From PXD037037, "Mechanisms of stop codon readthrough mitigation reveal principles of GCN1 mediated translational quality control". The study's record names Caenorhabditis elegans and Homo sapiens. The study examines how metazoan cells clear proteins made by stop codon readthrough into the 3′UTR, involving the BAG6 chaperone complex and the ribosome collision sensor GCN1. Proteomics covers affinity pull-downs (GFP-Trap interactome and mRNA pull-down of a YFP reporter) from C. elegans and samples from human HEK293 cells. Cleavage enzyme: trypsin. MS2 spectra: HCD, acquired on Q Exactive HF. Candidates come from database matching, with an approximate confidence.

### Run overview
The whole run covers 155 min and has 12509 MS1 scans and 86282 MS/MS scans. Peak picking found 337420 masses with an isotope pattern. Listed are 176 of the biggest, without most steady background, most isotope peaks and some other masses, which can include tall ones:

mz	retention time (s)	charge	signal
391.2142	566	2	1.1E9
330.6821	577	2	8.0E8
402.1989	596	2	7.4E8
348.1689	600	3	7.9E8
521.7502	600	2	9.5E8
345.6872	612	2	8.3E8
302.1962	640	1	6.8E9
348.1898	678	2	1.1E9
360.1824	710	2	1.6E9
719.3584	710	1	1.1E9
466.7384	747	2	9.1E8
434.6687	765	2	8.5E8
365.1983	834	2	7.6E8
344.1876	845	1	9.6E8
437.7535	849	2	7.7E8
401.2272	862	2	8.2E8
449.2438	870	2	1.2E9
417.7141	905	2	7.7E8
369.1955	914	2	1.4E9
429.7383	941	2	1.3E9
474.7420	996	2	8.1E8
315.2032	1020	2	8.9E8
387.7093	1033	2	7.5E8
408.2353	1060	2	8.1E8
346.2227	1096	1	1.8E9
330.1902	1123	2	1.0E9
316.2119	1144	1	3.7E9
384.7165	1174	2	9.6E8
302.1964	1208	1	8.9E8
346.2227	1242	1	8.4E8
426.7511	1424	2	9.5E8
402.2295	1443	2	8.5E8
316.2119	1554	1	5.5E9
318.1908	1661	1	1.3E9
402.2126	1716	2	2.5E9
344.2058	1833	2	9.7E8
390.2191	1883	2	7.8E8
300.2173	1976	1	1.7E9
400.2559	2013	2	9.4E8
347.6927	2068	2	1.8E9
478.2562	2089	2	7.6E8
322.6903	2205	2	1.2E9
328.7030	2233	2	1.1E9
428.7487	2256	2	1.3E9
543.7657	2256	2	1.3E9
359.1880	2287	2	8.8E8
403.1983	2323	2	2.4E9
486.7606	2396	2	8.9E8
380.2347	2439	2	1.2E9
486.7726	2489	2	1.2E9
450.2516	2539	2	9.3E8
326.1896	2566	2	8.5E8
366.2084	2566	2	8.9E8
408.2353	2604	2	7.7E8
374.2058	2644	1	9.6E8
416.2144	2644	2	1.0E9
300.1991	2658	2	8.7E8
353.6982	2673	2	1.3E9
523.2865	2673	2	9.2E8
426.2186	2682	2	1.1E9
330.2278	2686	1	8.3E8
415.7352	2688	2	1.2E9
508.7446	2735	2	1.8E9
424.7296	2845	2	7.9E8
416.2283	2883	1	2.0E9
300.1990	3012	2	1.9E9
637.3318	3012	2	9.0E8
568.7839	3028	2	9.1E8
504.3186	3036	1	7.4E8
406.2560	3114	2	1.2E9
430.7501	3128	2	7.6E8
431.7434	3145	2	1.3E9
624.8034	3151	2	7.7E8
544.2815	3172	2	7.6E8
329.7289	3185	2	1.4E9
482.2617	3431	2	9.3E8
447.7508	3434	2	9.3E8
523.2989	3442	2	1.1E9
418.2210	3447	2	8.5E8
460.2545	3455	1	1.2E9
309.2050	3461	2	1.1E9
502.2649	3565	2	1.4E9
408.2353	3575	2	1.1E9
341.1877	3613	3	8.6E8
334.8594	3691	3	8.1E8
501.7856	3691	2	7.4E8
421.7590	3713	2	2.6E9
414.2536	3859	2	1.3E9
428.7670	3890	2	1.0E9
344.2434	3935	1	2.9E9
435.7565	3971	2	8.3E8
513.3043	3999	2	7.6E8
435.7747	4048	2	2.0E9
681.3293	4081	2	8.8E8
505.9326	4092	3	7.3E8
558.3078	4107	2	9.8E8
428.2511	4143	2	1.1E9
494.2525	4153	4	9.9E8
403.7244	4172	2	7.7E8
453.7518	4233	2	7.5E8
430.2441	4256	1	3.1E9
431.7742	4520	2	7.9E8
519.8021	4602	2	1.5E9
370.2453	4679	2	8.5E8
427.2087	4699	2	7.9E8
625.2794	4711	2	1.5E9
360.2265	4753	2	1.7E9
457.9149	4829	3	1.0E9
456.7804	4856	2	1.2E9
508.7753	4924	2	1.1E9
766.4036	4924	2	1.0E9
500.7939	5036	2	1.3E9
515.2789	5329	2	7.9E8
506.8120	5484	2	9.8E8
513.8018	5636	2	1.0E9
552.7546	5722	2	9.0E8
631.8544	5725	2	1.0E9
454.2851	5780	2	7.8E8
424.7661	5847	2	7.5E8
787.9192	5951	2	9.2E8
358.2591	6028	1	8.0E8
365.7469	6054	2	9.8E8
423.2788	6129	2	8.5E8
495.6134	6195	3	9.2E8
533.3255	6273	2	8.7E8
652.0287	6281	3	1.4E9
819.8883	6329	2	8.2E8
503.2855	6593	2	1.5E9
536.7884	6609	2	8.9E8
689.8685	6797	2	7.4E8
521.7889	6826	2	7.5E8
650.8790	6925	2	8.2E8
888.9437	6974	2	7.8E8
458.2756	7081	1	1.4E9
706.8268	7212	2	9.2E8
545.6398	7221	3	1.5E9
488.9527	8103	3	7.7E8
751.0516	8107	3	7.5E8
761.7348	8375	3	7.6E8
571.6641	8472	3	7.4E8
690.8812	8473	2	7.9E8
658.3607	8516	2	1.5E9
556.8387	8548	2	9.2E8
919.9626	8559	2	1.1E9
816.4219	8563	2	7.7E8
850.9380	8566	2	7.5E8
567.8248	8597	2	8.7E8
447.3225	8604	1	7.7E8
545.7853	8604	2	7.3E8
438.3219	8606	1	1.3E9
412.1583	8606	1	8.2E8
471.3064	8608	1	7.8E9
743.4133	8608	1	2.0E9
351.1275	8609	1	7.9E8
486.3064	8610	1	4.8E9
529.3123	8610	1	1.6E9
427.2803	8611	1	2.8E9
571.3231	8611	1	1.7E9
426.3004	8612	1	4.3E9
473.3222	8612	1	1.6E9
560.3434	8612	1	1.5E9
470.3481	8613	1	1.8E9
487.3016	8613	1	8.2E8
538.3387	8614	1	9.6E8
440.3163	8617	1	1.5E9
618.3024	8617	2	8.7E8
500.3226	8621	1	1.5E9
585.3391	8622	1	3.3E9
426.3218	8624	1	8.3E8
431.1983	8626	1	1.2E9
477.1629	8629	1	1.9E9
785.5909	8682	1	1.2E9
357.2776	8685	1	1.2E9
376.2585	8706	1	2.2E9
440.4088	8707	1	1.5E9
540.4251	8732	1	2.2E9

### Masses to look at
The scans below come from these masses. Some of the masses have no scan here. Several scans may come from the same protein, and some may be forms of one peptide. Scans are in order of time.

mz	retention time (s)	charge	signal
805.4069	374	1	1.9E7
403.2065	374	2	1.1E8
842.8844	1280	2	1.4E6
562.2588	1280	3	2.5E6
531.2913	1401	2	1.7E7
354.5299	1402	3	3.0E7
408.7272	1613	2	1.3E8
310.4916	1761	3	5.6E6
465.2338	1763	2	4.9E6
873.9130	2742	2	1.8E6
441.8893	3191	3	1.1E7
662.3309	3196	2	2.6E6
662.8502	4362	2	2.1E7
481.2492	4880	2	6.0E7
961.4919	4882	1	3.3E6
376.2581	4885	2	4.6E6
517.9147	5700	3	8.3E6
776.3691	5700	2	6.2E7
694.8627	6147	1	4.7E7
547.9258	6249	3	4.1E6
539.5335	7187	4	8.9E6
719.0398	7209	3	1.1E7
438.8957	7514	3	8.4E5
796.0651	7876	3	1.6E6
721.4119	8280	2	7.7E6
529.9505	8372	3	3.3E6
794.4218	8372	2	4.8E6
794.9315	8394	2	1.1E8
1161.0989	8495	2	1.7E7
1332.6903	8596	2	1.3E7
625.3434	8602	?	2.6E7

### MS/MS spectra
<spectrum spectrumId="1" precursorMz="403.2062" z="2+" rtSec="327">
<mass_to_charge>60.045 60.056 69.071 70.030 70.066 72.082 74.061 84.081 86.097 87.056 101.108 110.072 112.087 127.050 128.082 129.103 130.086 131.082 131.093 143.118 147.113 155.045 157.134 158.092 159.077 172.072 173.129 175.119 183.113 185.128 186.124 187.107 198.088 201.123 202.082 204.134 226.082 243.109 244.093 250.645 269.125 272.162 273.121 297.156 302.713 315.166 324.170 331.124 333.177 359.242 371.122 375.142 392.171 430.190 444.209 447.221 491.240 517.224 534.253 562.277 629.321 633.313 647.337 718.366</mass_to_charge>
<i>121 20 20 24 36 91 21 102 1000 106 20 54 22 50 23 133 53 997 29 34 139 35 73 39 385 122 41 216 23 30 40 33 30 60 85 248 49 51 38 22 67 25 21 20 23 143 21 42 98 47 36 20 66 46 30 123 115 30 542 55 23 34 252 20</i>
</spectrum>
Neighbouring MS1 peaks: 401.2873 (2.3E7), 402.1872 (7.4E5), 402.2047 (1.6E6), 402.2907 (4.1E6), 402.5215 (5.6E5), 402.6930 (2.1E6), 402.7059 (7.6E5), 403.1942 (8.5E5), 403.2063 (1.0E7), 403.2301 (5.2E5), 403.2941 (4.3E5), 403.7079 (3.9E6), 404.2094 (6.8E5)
Matched peaks:
y1 +K 147.113
y2 +G 204.134
y3 +E 333.177
y4 +N 447.221
y5 +S 534.253
y6 +I 647.337
y6++ 324.170
b2 +SA 159.077
b3 +I 272.162
y1-H2O 129.103
y1-NH3 130.086
y2-H2O 186.124
y2-NH3 187.107
y3-H2O 315.166
y4-NH3 430.190
y5-NH3 517.224
y6-H2O 629.321
a1 60.045
a2 131.082
int(AI-CO) 157.134
int(IS-CO) 173.129
int(IS-H2O) 183.113
int(AI) 185.128
int(IS) 201.123
int(SN) 202.082
int(NE-H2O) 226.082
int(NE) 244.093
int(SNE) 331.124
int(ISNE) 444.209
Imm-K-NH3 84.081
Imm-L/I 86.097
Imm-N 87.056
Imm-K 101.108
Sequences that fit:
1) SAISNEGK	almost certain
Protein: Heat shock protein Hsp-16.48/Hsp-16.49 (hsp-16.48, P02513) (or a close relative)

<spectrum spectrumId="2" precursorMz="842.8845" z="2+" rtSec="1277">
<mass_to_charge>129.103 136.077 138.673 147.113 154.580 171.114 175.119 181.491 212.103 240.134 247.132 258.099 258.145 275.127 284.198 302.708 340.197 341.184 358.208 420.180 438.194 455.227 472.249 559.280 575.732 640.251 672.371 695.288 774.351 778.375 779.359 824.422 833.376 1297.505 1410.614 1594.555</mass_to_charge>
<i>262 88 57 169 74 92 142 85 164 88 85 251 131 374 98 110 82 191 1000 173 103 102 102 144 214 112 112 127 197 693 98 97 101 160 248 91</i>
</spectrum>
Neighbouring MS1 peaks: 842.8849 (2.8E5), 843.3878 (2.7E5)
Matched peaks:
y1 +K 147.113
y12++ 774.351
b2 +HH 275.127
b3 +Y 438.194
b5 +EQ 695.288
b10 1297.505
y1-H2O 129.103
y2-NH3 258.145
b3-H2O 420.180
b9-H2O++ 575.732
b10-H2O++ 640.251
a2 247.132
Imm-Y 136.077
Sequences that fit:
1) HHYEQDQETELQK	almost certain
Protein: Chromodomain-helicase-DNA-binding protein 3 homolog (chd-3, Q22516)

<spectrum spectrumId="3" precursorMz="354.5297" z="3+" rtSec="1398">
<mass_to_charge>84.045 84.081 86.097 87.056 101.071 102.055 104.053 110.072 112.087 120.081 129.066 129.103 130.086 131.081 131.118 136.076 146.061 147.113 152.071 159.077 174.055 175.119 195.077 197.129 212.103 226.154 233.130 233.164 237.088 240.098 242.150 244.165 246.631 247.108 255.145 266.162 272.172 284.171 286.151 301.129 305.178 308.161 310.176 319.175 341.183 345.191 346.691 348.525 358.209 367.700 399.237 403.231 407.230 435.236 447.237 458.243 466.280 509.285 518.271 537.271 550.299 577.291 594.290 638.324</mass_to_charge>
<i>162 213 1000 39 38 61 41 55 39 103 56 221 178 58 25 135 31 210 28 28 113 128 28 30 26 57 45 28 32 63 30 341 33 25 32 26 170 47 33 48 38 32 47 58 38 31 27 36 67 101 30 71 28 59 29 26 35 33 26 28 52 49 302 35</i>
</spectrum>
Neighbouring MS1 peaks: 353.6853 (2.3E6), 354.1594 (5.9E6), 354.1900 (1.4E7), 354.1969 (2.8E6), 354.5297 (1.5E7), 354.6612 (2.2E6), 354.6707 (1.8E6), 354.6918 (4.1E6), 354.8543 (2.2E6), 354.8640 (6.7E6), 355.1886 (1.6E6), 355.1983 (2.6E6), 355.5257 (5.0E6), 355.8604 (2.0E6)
Matched peaks:
y1 +K 147.113
y2 +Y 310.176
y3 +P 407.230
y5++ +RE 346.691
y6++ +L 403.231
b7++ 458.243
y1-H2O 129.103
y1-NH3 130.086
y4-H2O 518.271
b2-NH3 240.098
b4-NH3 509.285
b4-NH3++ 255.145
b5-NH3 638.324
b5-H2O++ 319.175
b6-H2O++ 367.700
a1 101.071
prec-H2O+++ 348.525
int(QL) 242.150
int(RE) 286.151
int(LRE) 399.237
Imm-E-H2O 84.045
Imm-K-NH3 84.081
Imm-L/I 86.097
Imm-E 102.055
Imm-R-NH3 112.087
Imm-Y 136.076
Sequences that fit:
1) QQLREPYK	almost certain
Protein: Annexin (nex-1, G5EEA8)

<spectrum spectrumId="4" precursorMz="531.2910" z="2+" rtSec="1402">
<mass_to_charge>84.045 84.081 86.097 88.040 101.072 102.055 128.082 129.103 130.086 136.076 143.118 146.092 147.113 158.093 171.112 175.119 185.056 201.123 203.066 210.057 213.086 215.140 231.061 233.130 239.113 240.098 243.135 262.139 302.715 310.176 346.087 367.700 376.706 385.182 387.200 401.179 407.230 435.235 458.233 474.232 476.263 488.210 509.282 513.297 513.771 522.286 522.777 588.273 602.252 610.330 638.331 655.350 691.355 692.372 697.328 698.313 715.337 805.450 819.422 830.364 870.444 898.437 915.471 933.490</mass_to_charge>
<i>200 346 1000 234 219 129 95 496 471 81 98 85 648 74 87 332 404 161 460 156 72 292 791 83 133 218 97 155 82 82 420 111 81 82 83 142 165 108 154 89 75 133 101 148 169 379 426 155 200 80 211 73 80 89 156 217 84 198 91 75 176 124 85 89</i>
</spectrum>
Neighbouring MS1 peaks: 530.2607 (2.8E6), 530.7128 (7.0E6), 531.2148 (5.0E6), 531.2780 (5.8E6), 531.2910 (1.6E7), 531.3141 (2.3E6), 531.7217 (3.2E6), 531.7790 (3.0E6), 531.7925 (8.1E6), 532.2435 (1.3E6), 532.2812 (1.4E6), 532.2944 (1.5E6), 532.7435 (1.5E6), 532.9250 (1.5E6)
The same neutral mass as scan 3, at another charge and at about the same time. The peaks in common include that scan's b7++, y1, y2 and y3.
Matched peaks:
y1 +K 147.113
y2 +Y 310.176
y3 +P 407.230
y5 +RE 692.372
y6 +L 805.450
b5 655.350
b6++ +P 376.706
b7 +Y 915.471
b7++ 458.233
y1-H2O 129.103
y1-NH3 130.086
b2-H2O 239.113
b2-NH3 240.098
b4-NH3 509.282
b5-NH3 638.331
b6-H2O++ 367.700
b7-NH3 898.437
a1 101.072
prec-H2O++ 522.286
prec-NH3++ 522.777
Imm-E-H2O 84.045
Imm-K-NH3 84.081
Imm-L/I 86.097
Imm-E 102.055
Imm-Y 136.076
Sequences that fit:
1) QQLREPYK	almost certain
Protein: Annexin (nex-1, G5EEA8)

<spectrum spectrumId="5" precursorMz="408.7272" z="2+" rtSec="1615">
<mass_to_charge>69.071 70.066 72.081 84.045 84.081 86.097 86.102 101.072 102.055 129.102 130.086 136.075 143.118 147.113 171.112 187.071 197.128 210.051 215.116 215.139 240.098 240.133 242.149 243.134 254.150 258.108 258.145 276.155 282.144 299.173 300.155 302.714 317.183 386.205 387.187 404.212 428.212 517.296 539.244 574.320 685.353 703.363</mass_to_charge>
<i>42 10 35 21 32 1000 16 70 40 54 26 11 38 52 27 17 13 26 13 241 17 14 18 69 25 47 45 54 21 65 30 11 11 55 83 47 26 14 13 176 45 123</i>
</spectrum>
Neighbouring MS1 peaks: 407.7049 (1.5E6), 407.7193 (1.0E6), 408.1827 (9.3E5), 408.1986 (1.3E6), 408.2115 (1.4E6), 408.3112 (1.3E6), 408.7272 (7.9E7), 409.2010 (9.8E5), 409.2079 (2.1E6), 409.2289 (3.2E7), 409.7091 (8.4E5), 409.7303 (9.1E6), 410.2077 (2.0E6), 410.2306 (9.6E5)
Matched peaks:
y1 +K 147.113
y2 +E 276.155
y3 +Q 404.212
y4 +I 517.296
y5 +G 574.320
y6 +E 703.363
b2 +IE 243.134
b3 +G 300.155
y1-H2O 129.102
y1-NH3 130.086
y2-H2O 258.145
y3-H2O 386.205
y3-NH3 387.187
y6-H2O 685.353
b3-H2O 282.144
a2 215.139
int(GI-CO) 143.118
int(GI) 171.112
int(EG) 187.071
int(QE-H2O) 240.098
int(IQ) 242.149
int(QE) 258.108
int(GIQ) 299.173
int(EGIQ) 428.212
Imm-E-H2O 84.045
Imm-K-NH3 84.081
Imm-L/I 86.097
Imm-Q 101.072
Imm-E 102.055
Sequences that fit:
1) IEGIQEK	almost certain
Protein: Heat shock protein Hsp-16.48/Hsp-16.49 (hsp-16.48, P02513) (or a close relative)

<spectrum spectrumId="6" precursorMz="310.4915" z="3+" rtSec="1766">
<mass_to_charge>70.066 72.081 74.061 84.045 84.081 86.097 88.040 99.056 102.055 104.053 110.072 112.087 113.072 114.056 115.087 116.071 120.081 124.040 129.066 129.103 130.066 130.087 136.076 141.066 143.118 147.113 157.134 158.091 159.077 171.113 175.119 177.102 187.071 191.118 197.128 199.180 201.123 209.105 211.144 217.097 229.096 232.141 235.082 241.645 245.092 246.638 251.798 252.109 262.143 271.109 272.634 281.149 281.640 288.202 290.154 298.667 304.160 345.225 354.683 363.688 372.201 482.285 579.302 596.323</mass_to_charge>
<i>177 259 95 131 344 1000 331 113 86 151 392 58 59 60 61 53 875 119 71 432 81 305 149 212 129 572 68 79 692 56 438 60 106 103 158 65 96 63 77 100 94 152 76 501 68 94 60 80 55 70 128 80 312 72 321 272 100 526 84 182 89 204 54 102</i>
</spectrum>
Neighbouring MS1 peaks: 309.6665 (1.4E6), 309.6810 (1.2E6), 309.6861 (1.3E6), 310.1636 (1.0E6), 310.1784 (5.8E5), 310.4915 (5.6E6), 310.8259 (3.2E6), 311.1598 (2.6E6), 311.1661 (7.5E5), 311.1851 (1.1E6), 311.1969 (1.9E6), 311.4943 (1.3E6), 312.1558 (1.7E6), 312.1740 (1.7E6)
Matched peaks:
y1 +R 175.119
y2 +I 288.202
y3 +G 345.225
y4 +H 482.285
y4++ 241.645
y5 +N 596.323
y5++ 298.667
y6++ +F 372.201
b2 +DA 187.071
y1-NH3 158.091
y5-NH3 579.302
y5-NH3++ 290.154
y6-NH3++ 363.688
a1 88.040
a2 159.077
int(GI-CO) 143.118
int(GI) 171.113
int(NH) 252.109
Imm-L/I 86.097
Imm-H 110.072
Imm-R-NH3 112.087
Imm-F 120.081
Sequences that fit:
1) DAFNHGIR	almost certain
Protein: Zinc finger DHHC domain-containing protein 4 (dhhc-4, Q8I0G4)

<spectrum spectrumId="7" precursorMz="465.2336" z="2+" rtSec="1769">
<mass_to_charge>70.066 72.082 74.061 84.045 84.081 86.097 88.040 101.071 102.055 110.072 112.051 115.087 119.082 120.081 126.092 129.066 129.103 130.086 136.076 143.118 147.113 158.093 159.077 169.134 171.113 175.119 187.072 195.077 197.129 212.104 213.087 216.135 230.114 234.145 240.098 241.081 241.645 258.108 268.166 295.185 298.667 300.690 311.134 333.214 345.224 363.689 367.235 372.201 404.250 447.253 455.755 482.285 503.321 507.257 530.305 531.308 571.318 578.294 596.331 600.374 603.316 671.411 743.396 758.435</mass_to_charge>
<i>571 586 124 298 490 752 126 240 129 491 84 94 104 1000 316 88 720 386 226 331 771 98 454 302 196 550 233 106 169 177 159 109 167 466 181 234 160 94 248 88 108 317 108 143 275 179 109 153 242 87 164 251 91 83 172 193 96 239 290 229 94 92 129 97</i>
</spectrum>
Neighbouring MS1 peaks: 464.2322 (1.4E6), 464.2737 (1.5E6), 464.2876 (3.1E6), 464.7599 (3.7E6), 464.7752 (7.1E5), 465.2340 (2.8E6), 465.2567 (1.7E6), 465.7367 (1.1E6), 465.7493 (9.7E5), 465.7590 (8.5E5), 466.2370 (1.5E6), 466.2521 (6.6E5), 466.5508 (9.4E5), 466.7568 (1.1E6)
Same neutral mass as scan 6, at another charge and at about the same time. Recurring here: scan 6's b2, y1, y3, y4, y4++, y5, y5++ and y6++.
Matched peaks:
y1 +R 175.119
y3 +GI 345.224
y4 +H 482.285
y4++ 241.645
y5 +N 596.331
y5++ 298.667
y6 +F 743.396
y6++ 372.201
b2 +DA 187.072
y1-NH3 158.093
y6-NH3++ 363.689
a1 88.040
a2 159.077
Imm-L/I 86.097
Imm-H 110.072
Imm-F 120.081
Sequences that fit:
1) DAFNHGIR	almost certain
Protein: Zinc finger DHHC domain-containing protein 4 (dhhc-4, Q8I0G4)

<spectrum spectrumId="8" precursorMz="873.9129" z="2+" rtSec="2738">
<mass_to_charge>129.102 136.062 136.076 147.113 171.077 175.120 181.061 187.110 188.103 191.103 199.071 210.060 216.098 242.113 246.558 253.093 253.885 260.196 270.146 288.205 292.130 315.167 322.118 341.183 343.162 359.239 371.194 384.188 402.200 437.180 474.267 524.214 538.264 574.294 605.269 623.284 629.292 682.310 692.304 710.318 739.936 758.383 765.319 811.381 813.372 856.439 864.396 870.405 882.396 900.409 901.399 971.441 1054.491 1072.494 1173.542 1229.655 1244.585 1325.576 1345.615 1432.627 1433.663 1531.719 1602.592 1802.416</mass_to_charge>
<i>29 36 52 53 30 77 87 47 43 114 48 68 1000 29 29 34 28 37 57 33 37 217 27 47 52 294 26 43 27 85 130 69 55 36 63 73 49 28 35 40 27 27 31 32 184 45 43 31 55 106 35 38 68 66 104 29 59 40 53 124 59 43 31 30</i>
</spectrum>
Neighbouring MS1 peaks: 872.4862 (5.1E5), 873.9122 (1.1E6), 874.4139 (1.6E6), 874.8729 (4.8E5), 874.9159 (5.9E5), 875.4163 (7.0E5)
Matched peaks:
y2 +TA 191.103
y6 629.292
y8 +PS 813.372
y9 +S 900.409
y10 +A 971.441
y11 +T 1072.494
y12 +T 1173.542
y13 +A 1244.585
y14 +T 1345.615
y16 +VS 1531.719
b2 +SQ 216.098
b3 +V 315.167
b4 +S 402.200
b6 +TA 574.294
y9-H2O 882.396
y11-H2O 1054.491
b2-NH3 199.071
b4-H2O 384.188
a2 188.103
int(VS) 187.110
int(HD) 253.093
int(ASPS) 343.162
int(PSHD) 437.180
int(PSHDS) 524.214
int(PSHDSV) 623.284
Sequences that fit:
1) SQVSTATTASPSHDSVTA	almost certain
Protein: Zinc finger DHHC domain-containing protein 4 (dhhc-4, Q8I0G4)

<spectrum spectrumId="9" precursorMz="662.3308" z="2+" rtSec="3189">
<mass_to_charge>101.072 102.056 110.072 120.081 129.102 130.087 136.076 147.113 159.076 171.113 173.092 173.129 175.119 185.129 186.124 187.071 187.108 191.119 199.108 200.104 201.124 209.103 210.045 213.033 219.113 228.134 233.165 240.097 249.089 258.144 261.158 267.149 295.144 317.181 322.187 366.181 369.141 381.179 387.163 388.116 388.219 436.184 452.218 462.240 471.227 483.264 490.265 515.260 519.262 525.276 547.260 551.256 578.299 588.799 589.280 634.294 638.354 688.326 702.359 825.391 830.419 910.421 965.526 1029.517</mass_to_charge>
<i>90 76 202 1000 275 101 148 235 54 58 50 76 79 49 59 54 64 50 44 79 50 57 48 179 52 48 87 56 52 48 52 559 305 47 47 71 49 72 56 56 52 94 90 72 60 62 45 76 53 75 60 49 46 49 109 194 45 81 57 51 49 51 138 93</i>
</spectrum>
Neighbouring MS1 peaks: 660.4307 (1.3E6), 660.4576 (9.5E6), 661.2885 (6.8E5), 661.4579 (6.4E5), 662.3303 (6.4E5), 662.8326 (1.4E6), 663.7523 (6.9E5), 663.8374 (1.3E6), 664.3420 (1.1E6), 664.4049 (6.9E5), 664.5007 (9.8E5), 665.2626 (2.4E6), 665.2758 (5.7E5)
Matched peaks:
y1 +K 147.113
y3 +SM[Oxidation] 381.179
y4 +A 452.218
y5 +H 589.280
y6 +L 702.359
y7 +Q 830.419
y9 +AQ 1029.517
y9++ 515.260
y10++ +F 588.799
b2 +FF 295.144
b3 +A 366.181
y1-H2O 129.102
y1-NH3 130.087
y3-CH4SO 317.181
y4-CH4SO 388.219
y5-CH4SO 525.276
y8-NH3++ 471.227
y9-CH4SO++ 483.264
a2 267.149
int(AS) 159.076
int(FA-CO) 191.119
int(AQ) 200.104
int(HA) 209.103
int(FA) 219.113
int(LHA) 322.187
Imm-Q 101.072
Imm-H 110.072
Imm-F 120.081
Sequences that fit:
1) FFAQQLHASM[Oxidation]K	almost certain
Protein: Annexin (nex-1, G5EEA8)

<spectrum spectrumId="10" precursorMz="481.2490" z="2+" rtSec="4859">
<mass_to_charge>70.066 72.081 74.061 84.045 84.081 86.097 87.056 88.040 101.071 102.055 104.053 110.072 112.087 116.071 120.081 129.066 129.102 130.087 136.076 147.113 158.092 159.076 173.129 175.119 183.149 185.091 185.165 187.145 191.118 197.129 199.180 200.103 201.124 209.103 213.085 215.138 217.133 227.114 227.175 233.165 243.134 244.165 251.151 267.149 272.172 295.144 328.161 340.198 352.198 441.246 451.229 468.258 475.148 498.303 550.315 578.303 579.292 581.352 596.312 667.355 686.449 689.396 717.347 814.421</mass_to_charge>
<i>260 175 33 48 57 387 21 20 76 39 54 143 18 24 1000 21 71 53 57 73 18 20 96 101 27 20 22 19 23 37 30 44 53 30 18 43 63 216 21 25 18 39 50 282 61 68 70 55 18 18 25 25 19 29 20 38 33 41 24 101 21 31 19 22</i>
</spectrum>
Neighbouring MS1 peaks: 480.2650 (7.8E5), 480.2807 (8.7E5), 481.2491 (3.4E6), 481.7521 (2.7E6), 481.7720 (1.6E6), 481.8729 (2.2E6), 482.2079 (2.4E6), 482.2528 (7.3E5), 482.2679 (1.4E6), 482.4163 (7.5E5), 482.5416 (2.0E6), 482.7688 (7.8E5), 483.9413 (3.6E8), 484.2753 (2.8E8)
Against scan 9, this peptide measures about 362.16 Da lighter. Shared peaks include scan 9's b2. Moved by the same mass: scan 9's y5 to 227.114 (y2 here), y6 to 340.198 (y3 here), y7 to 468.258 (y4 here), y9 to 667.355 (y6 here).
Matched peaks:
y2 +HA 227.114
y3 +L 340.198
y4 +Q 468.258
y5 +Q 596.312
y6 +A 667.355
y7 +F 814.421
b2 +FF 295.144
y2-H2O 209.103
y4-NH3 451.229
y5-NH3 579.292
a2 267.149
int(AQ) 200.103
int(LH) 251.151
int(AQQ) 328.161
int(AQQL) 441.246
Imm-Q-NH3 84.045
Imm-L/I 86.097
Imm-Q 101.071
Imm-H 110.072
Imm-F 120.081
Sequences that fit:
1) FFAQQLHA	almost certain
Protein: Annexin (nex-1, G5EEA8)

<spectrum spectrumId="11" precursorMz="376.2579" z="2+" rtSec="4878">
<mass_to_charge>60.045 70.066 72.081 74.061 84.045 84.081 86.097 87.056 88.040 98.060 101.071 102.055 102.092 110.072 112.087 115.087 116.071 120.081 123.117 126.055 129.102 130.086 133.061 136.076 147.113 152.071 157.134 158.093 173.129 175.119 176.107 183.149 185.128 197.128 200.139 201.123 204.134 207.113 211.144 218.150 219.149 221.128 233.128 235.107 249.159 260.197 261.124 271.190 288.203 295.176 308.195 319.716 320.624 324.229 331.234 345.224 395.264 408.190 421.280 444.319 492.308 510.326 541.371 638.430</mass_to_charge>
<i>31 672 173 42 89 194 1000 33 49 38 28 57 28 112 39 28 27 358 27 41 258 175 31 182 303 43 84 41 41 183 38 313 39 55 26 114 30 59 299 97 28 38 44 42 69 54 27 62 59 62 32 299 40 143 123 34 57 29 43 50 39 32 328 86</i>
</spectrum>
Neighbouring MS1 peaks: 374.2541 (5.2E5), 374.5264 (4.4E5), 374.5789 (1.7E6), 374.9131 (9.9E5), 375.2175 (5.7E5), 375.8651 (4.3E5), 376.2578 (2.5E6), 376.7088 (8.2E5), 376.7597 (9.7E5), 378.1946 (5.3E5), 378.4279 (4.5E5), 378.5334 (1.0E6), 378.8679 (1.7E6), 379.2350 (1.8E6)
Matched peaks:
y1 +K 147.113
y2 +A 218.150
y3 +L 331.234
y4 +L 444.319
y5 +P 541.371
y5++ 271.190
y6 +P 638.430
y6++ 319.716
b2 +LP 211.144
b3 +P 308.195
b4 +L 421.280
y1-H2O 129.102
y1-NH3 130.086
y2-H2O 200.139
y2-NH3 201.123
a2 183.149
int(LA-CO) 157.134
int(LA) 185.128
int(PLL) 324.229
int(PLLA) 395.264
Imm-P 70.066
Imm-K-NH3 84.081
Imm-L/I 86.097
Sequences that fit:
1) LPPLLAK	almost certain
Protein: Chromodomain-helicase-DNA-binding protein 3 homolog (chd-3, Q22516)

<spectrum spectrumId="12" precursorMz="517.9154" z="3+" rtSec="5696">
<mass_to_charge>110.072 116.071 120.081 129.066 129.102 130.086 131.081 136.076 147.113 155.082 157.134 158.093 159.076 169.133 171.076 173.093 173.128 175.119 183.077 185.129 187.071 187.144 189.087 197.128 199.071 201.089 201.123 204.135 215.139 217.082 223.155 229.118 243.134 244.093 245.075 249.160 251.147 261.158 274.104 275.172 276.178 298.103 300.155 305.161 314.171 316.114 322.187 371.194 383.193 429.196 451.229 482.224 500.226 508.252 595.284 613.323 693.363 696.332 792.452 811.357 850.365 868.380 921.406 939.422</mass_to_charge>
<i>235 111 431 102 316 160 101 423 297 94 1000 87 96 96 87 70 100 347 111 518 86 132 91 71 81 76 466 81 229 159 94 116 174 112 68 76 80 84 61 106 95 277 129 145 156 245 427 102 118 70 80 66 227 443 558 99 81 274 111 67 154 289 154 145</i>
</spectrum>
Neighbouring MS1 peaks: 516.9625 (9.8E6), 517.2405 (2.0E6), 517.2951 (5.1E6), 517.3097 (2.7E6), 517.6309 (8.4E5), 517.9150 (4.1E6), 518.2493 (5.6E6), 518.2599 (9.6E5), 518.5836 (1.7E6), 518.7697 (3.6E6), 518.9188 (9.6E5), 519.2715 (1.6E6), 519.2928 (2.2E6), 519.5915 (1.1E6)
Matched peaks:
y1 +R 175.119
y2 +F 322.187
y3 +E 451.229
y4 +G 508.252
y5 +S 595.284
y6 +T 696.332
y7 +D 811.357
y8 +G 868.380
y9 +A 939.422
b2 +AL 185.129
b3 +E 314.171
b6 +ADI 613.323
y1-NH3 158.093
y2-NH3 305.161
y8-H2O 850.365
y9-H2O 921.406
b5-H2O 482.224
a2 157.134
int(AG) 129.066
int(AD-CO) 159.076
int(TS-H2O) 171.076
int(EA-CO) 173.093
int(EA-H2O) 183.077
int(AD) 187.071
int(TS) 189.087
int(DT-H2O) 199.071
int(EA) 201.089
int(DI-CO) 201.123
int(LE-CO) 215.139
int(DT) 217.082
int(DI) 229.118
int(LE) 243.134
int(AGD) 244.093
int(GDT) 274.104
int(EAD-H2O) 298.103
int(ADI) 300.155
int(EAD) 316.114
int(ADIA) 371.194
int(LEAD) 429.196
Imm-F 120.081
Sequences that fit:
1) ALEADIAGDTSGEFR	almost certain
Protein: Annexin (nex-1, G5EEA8)

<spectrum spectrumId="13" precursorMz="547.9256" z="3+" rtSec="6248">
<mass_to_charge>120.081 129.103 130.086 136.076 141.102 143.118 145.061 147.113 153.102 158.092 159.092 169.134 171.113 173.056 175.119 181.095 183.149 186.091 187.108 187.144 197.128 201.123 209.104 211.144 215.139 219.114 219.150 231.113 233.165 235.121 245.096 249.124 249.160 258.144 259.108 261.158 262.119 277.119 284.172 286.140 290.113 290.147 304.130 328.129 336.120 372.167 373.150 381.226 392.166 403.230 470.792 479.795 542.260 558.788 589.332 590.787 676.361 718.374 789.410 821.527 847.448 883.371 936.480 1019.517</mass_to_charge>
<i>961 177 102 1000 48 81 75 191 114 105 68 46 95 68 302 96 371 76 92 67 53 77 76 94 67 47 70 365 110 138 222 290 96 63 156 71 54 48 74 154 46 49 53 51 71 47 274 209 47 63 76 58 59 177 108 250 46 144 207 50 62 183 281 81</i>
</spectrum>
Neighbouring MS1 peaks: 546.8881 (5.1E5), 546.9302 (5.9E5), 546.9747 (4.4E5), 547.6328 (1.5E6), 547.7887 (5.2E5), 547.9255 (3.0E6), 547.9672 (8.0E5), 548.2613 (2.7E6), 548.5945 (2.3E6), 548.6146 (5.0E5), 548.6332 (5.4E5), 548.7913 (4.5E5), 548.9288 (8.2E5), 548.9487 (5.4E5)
Matched peaks:
y1 +R 175.119
y2 +D 290.147
y3 +I 403.230
y4 +K[Carboxymethyl] 589.332
y5 +E 718.374
y6 +A 789.410
y7 +F 936.480
y8++ +M[Oxidation] 542.260
y9++ +P 590.787
b2 +EF 277.119
y1-NH3 158.092
y8-CH4SO 1019.517
y9-CH4SO++ 558.788
b2-H2O 259.108
b3-H2O 373.150
a2 249.124
int(PM[Oxidation]F) 392.166
Imm-F 120.081
Sequences that fit:
1) EFNAPM[Oxidation]FAEK[Carboxymethyl]IDR	more likely than not
Protein: Annexin (nex-1, G5EEA8), if the peptide is right

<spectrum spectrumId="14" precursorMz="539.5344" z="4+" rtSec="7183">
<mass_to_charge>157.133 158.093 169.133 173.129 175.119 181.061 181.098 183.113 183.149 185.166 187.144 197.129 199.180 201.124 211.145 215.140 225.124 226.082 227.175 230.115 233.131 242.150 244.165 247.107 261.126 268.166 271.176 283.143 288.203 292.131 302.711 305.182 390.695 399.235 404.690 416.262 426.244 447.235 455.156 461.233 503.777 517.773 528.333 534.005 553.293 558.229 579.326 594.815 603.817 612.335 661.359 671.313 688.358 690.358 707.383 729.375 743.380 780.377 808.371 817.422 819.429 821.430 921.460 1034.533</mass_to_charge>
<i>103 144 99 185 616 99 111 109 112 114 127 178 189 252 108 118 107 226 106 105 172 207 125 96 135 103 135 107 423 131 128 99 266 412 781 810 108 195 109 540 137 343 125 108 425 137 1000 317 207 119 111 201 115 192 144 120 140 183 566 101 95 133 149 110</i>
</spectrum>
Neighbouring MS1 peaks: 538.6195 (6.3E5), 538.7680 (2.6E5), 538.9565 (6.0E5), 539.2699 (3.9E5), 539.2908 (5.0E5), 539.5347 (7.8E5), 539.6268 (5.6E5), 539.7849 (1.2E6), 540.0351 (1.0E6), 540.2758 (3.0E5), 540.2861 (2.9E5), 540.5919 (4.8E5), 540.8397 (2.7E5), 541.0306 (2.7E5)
Matched peaks:
y1 +R 175.119
y2 +L 288.203
y3 +Q 416.262
y4 +Y 579.326
y5 +Q 707.383
y6 +N 821.430
b5 558.229
b6 +L 671.313
b7 +H 808.371
b7++ 404.690
b8 +I 921.460
b8++ 461.233
b9 +L 1034.533
b9++ 517.773
b10++ +A 553.293
b11++ +T 603.817
y1-NH3 158.093
y2-NH3 271.176
y3-NH3 399.235
y5-NH3 690.358
b11-H2O++ 594.815
b14-NH3++ 780.377
int(IL-CO) 199.180
int(IL) 227.175
int(TQ) 230.115
int(QL) 242.150
int(QY) 292.131
Sequences that fit:
1) DGTHFLHILATQNQYQLR	almost certain
Protein: Annexin (nex-1, G5EEA8)

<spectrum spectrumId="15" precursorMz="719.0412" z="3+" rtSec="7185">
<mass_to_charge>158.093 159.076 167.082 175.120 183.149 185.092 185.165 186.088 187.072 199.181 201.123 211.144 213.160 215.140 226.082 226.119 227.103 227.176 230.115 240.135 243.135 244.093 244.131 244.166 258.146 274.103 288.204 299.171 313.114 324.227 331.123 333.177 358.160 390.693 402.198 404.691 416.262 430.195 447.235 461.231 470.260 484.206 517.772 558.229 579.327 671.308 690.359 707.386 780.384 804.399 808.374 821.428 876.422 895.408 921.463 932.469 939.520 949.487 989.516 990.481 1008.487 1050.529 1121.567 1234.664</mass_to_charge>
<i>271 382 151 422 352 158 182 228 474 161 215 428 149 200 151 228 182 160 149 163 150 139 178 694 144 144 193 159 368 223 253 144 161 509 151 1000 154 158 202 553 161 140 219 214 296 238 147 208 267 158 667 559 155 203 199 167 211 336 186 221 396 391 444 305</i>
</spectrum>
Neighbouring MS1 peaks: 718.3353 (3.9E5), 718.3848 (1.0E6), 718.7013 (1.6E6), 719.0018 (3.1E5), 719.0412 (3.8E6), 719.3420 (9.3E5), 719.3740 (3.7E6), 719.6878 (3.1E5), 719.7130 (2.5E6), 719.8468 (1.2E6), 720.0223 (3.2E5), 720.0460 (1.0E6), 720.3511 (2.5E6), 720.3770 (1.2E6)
Same neutral mass as scan 14, at another charge and at about the same time. The peaks in common include scan 14's b8++, b9++, y1, y2, y3, y4, y5 and y6.
Matched peaks:
y1 +R 175.120
y2 +L 288.204
y3 +Q 416.262
y4 +Y 579.327
y5 +Q 707.386
y6 +N 821.428
y7 +Q 949.487
y8 +T 1050.529
y9 +A 1121.567
y10 +L 1234.664
b3 +DGT 274.103
b5 +HF 558.229
b6 +L 671.308
b7 +H 808.374
b7++ 404.691
b8 +I 921.463
b8++ 461.231
b9++ +L 517.772
y1-NH3 158.093
y5-NH3 690.359
y6-NH3 804.399
y7-NH3 932.469
b14-NH3++ 780.384
int(GT) 159.076
int(IL-CO) 199.181
int(IL) 227.176
int(TQ) 230.115
Sequences that fit:
1) DGTHFLHILATQNQYQLR	almost certain
Protein: Annexin (nex-1, G5EEA8)

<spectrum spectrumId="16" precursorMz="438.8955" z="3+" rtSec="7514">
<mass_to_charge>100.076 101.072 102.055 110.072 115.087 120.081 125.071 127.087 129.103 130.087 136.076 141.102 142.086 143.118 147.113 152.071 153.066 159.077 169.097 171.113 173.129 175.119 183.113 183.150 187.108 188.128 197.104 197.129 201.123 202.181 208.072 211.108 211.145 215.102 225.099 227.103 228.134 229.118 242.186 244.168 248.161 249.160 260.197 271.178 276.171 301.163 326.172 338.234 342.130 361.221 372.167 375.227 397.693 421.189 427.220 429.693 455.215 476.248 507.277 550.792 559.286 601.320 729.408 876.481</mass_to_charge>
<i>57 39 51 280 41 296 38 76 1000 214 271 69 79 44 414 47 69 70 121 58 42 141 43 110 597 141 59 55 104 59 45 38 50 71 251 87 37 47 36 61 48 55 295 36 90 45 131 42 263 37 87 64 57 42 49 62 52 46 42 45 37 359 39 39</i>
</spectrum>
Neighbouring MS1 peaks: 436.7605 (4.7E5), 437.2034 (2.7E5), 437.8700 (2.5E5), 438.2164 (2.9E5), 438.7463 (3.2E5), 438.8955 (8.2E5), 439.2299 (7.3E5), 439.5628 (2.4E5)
Matched peaks:
y1 +K 147.113
y2 +L 260.197
y3 +D 375.227
y5 +PE 601.320
y5++ 301.163
y6 +K 729.408
y7 +F 876.481
y8++ +H 507.277
y9++ +S 550.792
b2 +DV 215.102
y1-H2O 129.103
y1-NH3 130.087
y2-H2O 242.186
b4-H2O 421.189
b7-NH3++ 397.693
a2 187.108
int(PED) 342.130
int(SHF) 372.167
int(PEDL) 455.215
Imm-E 102.055
Imm-H 110.072
Imm-F 120.081
Sequences that fit:
1) DVSHFKPEDLK	almost certain
Protein: Heat shock protein Hsp-16.48/Hsp-16.49 (hsp-16.48, P02513)

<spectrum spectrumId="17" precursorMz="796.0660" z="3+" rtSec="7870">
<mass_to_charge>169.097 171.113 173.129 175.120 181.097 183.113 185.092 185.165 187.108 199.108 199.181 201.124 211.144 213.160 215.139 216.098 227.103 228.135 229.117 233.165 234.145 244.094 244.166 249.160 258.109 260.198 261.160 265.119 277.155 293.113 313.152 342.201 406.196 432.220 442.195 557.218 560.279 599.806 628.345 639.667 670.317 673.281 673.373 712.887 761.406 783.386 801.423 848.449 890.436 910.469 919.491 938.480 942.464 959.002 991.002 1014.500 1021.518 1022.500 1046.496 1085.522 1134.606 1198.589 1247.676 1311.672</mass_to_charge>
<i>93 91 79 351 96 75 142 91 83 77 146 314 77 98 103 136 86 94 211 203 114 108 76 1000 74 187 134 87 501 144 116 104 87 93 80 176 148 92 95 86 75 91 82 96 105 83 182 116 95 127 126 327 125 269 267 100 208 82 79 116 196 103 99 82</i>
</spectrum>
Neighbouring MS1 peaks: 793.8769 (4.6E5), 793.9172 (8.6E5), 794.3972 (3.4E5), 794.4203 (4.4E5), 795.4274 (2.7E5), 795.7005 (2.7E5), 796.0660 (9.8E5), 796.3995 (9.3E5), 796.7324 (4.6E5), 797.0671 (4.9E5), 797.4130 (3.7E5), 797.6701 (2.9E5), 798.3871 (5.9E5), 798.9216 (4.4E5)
Matched peaks:
y1 +R 175.120
y3 +QE 432.220
y4 +Q 560.279
y5 +L 673.373
y6 +Q 801.423
y7 +H 938.480
y8 +M[Oxidation] 1085.522
y9 +L 1198.589
y9++ 599.806
y10 +L 1311.672
y11++ +L 712.887
y15++ 942.464
y16++ +P 991.002
b2 +IY 277.155
b3 +E 406.196
y8-CH4SO 1021.518
y9-CH4SO 1134.606
y12-H2O++ 761.406
y14-NH3++ 890.436
y15-CH4SO++ 910.469
y17-H2O++ 1046.496
a2 249.160
int(PS) 185.092
int(EP-CO) 199.108
int(DL-CO) 201.124
int(SQ) 216.098
int(EP) 227.103
int(DL) 229.117
int(QE) 258.109
int(YE-CO) 265.119
int(YE) 293.113
int(PSQ) 313.152
int(DLL) 342.201
int(EPSQ) 442.195
int(PSQED) 557.218
Sequences that fit:
1) IYEPSQEDLLLM[Oxidation]HQLQQER	almost certain
Protein: TMEM (Human TransMEMbrane protein) homolog (tmem-39, O01870)

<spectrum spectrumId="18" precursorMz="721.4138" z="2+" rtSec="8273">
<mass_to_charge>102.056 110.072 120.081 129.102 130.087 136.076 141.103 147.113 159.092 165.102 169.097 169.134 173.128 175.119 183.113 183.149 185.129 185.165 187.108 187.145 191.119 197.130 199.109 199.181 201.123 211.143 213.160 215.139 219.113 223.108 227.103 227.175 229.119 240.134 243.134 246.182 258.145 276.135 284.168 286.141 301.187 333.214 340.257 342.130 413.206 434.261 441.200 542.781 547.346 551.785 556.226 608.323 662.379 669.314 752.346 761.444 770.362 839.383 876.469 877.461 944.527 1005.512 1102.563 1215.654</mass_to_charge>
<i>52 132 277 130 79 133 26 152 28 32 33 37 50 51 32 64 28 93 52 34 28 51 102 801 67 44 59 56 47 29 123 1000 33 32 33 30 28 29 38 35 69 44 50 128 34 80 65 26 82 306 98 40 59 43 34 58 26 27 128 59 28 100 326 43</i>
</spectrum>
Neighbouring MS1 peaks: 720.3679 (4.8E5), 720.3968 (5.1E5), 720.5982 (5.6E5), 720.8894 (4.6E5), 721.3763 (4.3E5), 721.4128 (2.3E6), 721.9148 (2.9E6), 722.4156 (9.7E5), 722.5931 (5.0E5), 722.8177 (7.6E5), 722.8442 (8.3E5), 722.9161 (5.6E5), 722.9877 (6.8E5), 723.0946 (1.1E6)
Matched peaks:
y1 +K 147.113
y2 +V 246.182
y3 +S 333.214
y4 +T 434.261
y5 +L 547.346
y6 +D 662.379
y7 +V 761.444
y8 +D 876.469
y9 +E 1005.512
y10 +P 1102.563
y10++ 551.785
y11 +L 1215.654
y11++ 608.323
b2 +IL 227.175
b3 +L 340.257
y1-H2O 129.102
y1-NH3 130.087
y10-H2O++ 542.781
b8-H2O 877.461
a2 199.181
int(SV-H2O) 169.097
int(LP-CO) 183.149
int(SV) 187.108
int(LT-CO) 187.145
int(LT-H2O) 197.130
int(PE-CO) 199.109
int(DL-CO) 201.123
int(LP) 211.143
int(LT) 215.139
int(PE) 227.103
int(DL) 229.119
int(PED) 342.130
int(PEDV) 441.200
int(PEDVD) 556.226
int(PEDVDL) 669.314
Imm-E 102.056
Sequences that fit:
1) ILLPEDVDLTSVK	almost certain
Protein: Heat shock protein Hsp-16.48/Hsp-16.49 (hsp-16.48, P02513)

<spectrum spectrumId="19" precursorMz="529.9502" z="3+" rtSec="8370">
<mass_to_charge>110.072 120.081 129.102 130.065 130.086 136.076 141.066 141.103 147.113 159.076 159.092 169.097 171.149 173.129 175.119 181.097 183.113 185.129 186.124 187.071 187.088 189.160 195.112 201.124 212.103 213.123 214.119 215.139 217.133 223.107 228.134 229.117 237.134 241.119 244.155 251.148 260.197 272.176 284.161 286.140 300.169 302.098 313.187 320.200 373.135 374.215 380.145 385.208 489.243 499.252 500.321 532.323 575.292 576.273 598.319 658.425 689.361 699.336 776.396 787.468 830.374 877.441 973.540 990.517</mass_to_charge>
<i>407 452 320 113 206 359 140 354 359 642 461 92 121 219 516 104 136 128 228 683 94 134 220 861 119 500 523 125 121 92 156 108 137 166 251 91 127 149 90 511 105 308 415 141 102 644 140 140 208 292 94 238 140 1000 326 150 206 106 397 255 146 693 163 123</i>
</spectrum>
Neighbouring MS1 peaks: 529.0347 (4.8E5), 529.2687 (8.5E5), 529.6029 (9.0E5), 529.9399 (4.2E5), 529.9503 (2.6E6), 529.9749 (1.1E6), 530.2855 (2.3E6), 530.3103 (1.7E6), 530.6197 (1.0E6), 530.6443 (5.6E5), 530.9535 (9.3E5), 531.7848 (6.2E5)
Matched peaks:
y1 +R 175.119
y3 +AQ 374.215
y4 +N[Deamidated] 489.243
y5 +S 576.273
y6 +I 689.361
y7 +S 776.396
y8 +T 877.441
y9 +I 990.517
b2 +DA 187.071
b3 +V 286.140
b4 +V 385.208
b5 +N 499.252
b6 +V 598.319
a2 159.076
int(VVN) 313.187
Sequences that fit:
1) DAVVNVITSISN[Deamidated]AQR	almost certain
Protein: Annexin (nex-1, G5EEA8)

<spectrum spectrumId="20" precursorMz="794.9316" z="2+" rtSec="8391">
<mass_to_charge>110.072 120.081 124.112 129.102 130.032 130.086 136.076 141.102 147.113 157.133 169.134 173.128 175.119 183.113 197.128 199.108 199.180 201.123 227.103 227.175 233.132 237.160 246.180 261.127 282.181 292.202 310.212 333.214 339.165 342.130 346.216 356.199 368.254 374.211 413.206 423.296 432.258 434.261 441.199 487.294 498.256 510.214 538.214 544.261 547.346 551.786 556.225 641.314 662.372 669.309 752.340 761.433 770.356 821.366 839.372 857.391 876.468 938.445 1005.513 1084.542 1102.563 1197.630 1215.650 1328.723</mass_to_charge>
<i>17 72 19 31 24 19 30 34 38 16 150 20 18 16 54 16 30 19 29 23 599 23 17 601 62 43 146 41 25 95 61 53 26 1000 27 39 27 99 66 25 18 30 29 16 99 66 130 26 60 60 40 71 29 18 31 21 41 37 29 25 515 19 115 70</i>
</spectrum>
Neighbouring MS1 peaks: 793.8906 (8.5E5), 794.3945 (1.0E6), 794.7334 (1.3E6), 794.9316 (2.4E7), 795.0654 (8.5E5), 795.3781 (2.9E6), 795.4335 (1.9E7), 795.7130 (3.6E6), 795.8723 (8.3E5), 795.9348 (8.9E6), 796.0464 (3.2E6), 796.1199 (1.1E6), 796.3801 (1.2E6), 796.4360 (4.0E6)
Compared with scan 18, this peptide measures about 147.04 Da heavier. The peaks in common include scan 18's y5, y6, y7, y8, y9, y10, y10++ and y11. Moved by the same mass: that scan's b2 to 374.211 (b3 here), b3 to 487.294 (b4 here).
Matched peaks:
y1 +K 147.113
y2 +V 246.180
y3 +S 333.214
y4 +T 434.261
y5 +L 547.346
y6 +D 662.372
y7 +V 761.433
y8 +D 876.468
y9 +E 1005.513
y10 +P 1102.563
y10++ 551.786
y11 +L 1215.650
y12 +L 1328.723
b2 +M[Oxidation]I 261.127
b3 +L 374.211
b4 +L 487.294
y1-H2O 129.102
y1-NH3 130.086
y10-H2O 1084.542
y11-H2O 1197.630
b2-CH4SO 197.128
b3-CH4SO 310.212
b3-H2O 356.199
b4-CH4SO 423.296
a2 233.132
a3 346.216
int(PE-CO) 199.108
int(IL-CO) 199.180
int(PE) 227.103
int(IL) 227.175
int(PED) 342.130
int(PEDV) 441.199
int(PEDVD) 556.225
int(PEDVDL) 669.309
Sequences that fit:
1) M[Oxidation]ILLPEDVDLTSVK	almost certain
Protein: Heat shock protein Hsp-16.48/Hsp-16.49 (hsp-16.48, P02513)

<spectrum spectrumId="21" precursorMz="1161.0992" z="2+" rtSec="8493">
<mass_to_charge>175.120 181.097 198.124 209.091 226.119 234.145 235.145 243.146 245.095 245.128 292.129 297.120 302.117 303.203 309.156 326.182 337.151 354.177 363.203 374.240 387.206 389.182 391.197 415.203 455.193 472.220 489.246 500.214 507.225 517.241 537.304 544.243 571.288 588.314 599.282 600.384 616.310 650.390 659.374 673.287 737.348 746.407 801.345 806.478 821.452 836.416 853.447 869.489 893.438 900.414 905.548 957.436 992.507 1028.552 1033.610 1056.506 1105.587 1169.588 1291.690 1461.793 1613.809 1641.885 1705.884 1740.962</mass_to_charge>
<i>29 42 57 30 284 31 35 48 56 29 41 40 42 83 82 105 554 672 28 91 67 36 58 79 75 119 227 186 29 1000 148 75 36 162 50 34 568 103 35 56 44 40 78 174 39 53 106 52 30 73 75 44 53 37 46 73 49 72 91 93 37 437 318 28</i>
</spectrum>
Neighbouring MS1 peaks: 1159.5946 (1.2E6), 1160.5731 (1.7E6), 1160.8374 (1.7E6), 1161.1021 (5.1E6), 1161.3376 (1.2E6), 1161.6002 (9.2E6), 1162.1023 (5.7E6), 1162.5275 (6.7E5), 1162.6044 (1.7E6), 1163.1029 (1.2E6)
Matched peaks: -
Sequences that fit: unassigned

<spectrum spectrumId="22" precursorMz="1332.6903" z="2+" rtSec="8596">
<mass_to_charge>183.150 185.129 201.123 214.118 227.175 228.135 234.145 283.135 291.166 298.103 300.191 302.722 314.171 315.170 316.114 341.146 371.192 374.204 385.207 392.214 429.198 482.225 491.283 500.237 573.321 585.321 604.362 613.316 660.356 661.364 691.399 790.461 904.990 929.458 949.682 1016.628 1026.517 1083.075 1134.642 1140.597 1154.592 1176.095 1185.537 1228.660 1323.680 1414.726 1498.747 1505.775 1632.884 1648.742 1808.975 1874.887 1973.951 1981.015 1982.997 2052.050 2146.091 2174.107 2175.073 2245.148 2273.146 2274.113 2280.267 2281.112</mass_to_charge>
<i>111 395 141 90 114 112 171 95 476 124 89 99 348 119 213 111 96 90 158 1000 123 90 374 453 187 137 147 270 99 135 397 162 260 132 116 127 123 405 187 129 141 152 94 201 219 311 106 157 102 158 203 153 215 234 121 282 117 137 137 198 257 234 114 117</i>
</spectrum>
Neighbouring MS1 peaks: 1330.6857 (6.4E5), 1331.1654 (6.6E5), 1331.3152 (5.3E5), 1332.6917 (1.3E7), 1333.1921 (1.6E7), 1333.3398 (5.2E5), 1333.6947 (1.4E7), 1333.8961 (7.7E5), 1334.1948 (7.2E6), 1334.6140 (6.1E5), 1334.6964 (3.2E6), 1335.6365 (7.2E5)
Relative to scan 12, this peptide measures about 1112.64 Da heavier. Recurring here: that scan's b2, b3 and b6. Moved by the same mass: scan 12's y6 to 1808.975 (y17 here), y8 to 1981.015 (y19 here), y9 to 2052.050 (y20 here).
Matched peaks:
y2 +SK 234.145
y3 +G 291.166
y4 +T 392.214
y5 +V 491.283
y6 +L 604.362
y7 +S 691.399
y8 +V 790.461
y10 +LL 1016.628
y17 1808.975
y17++ 904.990
y19 +GD 1981.015
y20 +A 2052.050
y20++ 1026.517
y21++ +I 1083.075
y22++ +D 1140.597
y23++ +A 1176.095
b2 +AL 185.129
b3 +E 314.171
b4 +A 385.207
b5 +D 500.237
b6 +I 613.316
b16 1648.742
b18 +LL 1874.887
b19 +V 1973.951
b21 +SL 2174.107
b22 +V 2273.146
y4-H2O 374.204
b5-H2O 482.225
b18-NH3++ 929.458
a6 585.321
a21 2146.091
prec-H2O++ 1323.680
int(SL) 201.123
int(LL) 227.175
int(EAD-H2O) 298.103
int(LVS) 300.191
int(EAD) 316.114
int(ADIA) 371.192
int(LEAD) 429.198
Sequences that fit:
1) ALEADIAGDTSGEFRDLLVSLVTGSK	almost certain
Protein: Annexin (nex-1, G5EEA8)

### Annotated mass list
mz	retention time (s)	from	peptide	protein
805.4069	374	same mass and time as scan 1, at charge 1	SAISNEGK	hsp-16.48 (or a close relative)
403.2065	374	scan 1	SAISNEGK	hsp-16.48 (or a close relative)
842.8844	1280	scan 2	HHYEQDQETELQK	chd-3
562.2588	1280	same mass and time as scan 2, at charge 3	HHYEQDQETELQK	chd-3
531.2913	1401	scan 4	QQLREPYK	nex-1
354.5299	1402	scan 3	QQLREPYK	nex-1
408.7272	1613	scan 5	IEGIQEK	hsp-16.48 (or a close relative)
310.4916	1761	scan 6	DAFNHGIR	dhhc-4
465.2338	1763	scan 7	DAFNHGIR	dhhc-4
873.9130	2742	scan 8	SQVSTATTASPSHDSVTA	dhhc-4
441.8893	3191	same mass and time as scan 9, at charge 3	FFAQQLHASM[Oxidation]K	nex-1
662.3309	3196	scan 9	FFAQQLHASM[Oxidation]K	nex-1
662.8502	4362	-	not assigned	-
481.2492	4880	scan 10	FFAQQLHA	nex-1
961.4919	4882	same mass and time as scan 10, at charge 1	FFAQQLHA	nex-1
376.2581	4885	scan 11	LPPLLAK	chd-3
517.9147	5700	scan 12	ALEADIAGDTSGEFR	nex-1
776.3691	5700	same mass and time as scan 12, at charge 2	ALEADIAGDTSGEFR	nex-1
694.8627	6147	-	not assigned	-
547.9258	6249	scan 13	EFNAPM[Oxidation]FAEK[Carboxymethyl]IDR (uncertain)	nex-1, if the peptide is right
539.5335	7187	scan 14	DGTHFLHILATQNQYQLR	nex-1
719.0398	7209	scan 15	DGTHFLHILATQNQYQLR	nex-1
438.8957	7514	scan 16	DVSHFKPEDLK	hsp-16.48
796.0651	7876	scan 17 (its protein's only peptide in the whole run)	IYEPSQEDLLLM[Oxidation]HQLQQER	tmem-39 (rests on one peptide)
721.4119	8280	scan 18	ILLPEDVDLTSVK	hsp-16.48
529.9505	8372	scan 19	DAVVNVITSISN[Deamidated]AQR	nex-1
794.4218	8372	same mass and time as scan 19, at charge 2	DAVVNVITSISN[Deamidated]AQR	nex-1
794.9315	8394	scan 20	M[Oxidation]ILLPEDVDLTSVK	hsp-16.48
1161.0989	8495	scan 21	not assigned	-
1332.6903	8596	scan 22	ALEADIAGDTSGEFRDLLVSLVTGSK	nex-1
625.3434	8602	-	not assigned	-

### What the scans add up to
- Scans 1, 5, 16, 18 and 20: 5 peptides of Heat shock protein Hsp-16.48/Hsp-16.49 (hsp-16.48, P02513). These scans cover residues 59-69, 79-85 and 99-120 of its 143 residues. 2 of the peptides could also come from a close relative.
- Scans 2 and 11: 2 peptides of Chromodomain-helicase-DNA-binding protein 3 homolog (chd-3, Q22516). These scans cover residues 1220-1232 and 1298-1304 of its 1787 residues.
- Scans 3, 4, 9, 10, 12, 14, 15, 19 and 22: 7 peptides of Annexin (nex-1, G5EEA8). These scans cover residues 33-55, 133-158, 188-205 and 248-258 of its 322 residues. Scan 13 may belong here too.
- Scans 6, 7 and 8: 2 peptides of Zinc finger DHHC domain-containing protein 4 (dhhc-4, Q8I0G4). These scans cover residues 286-293 and 386-403 of its 403 residues.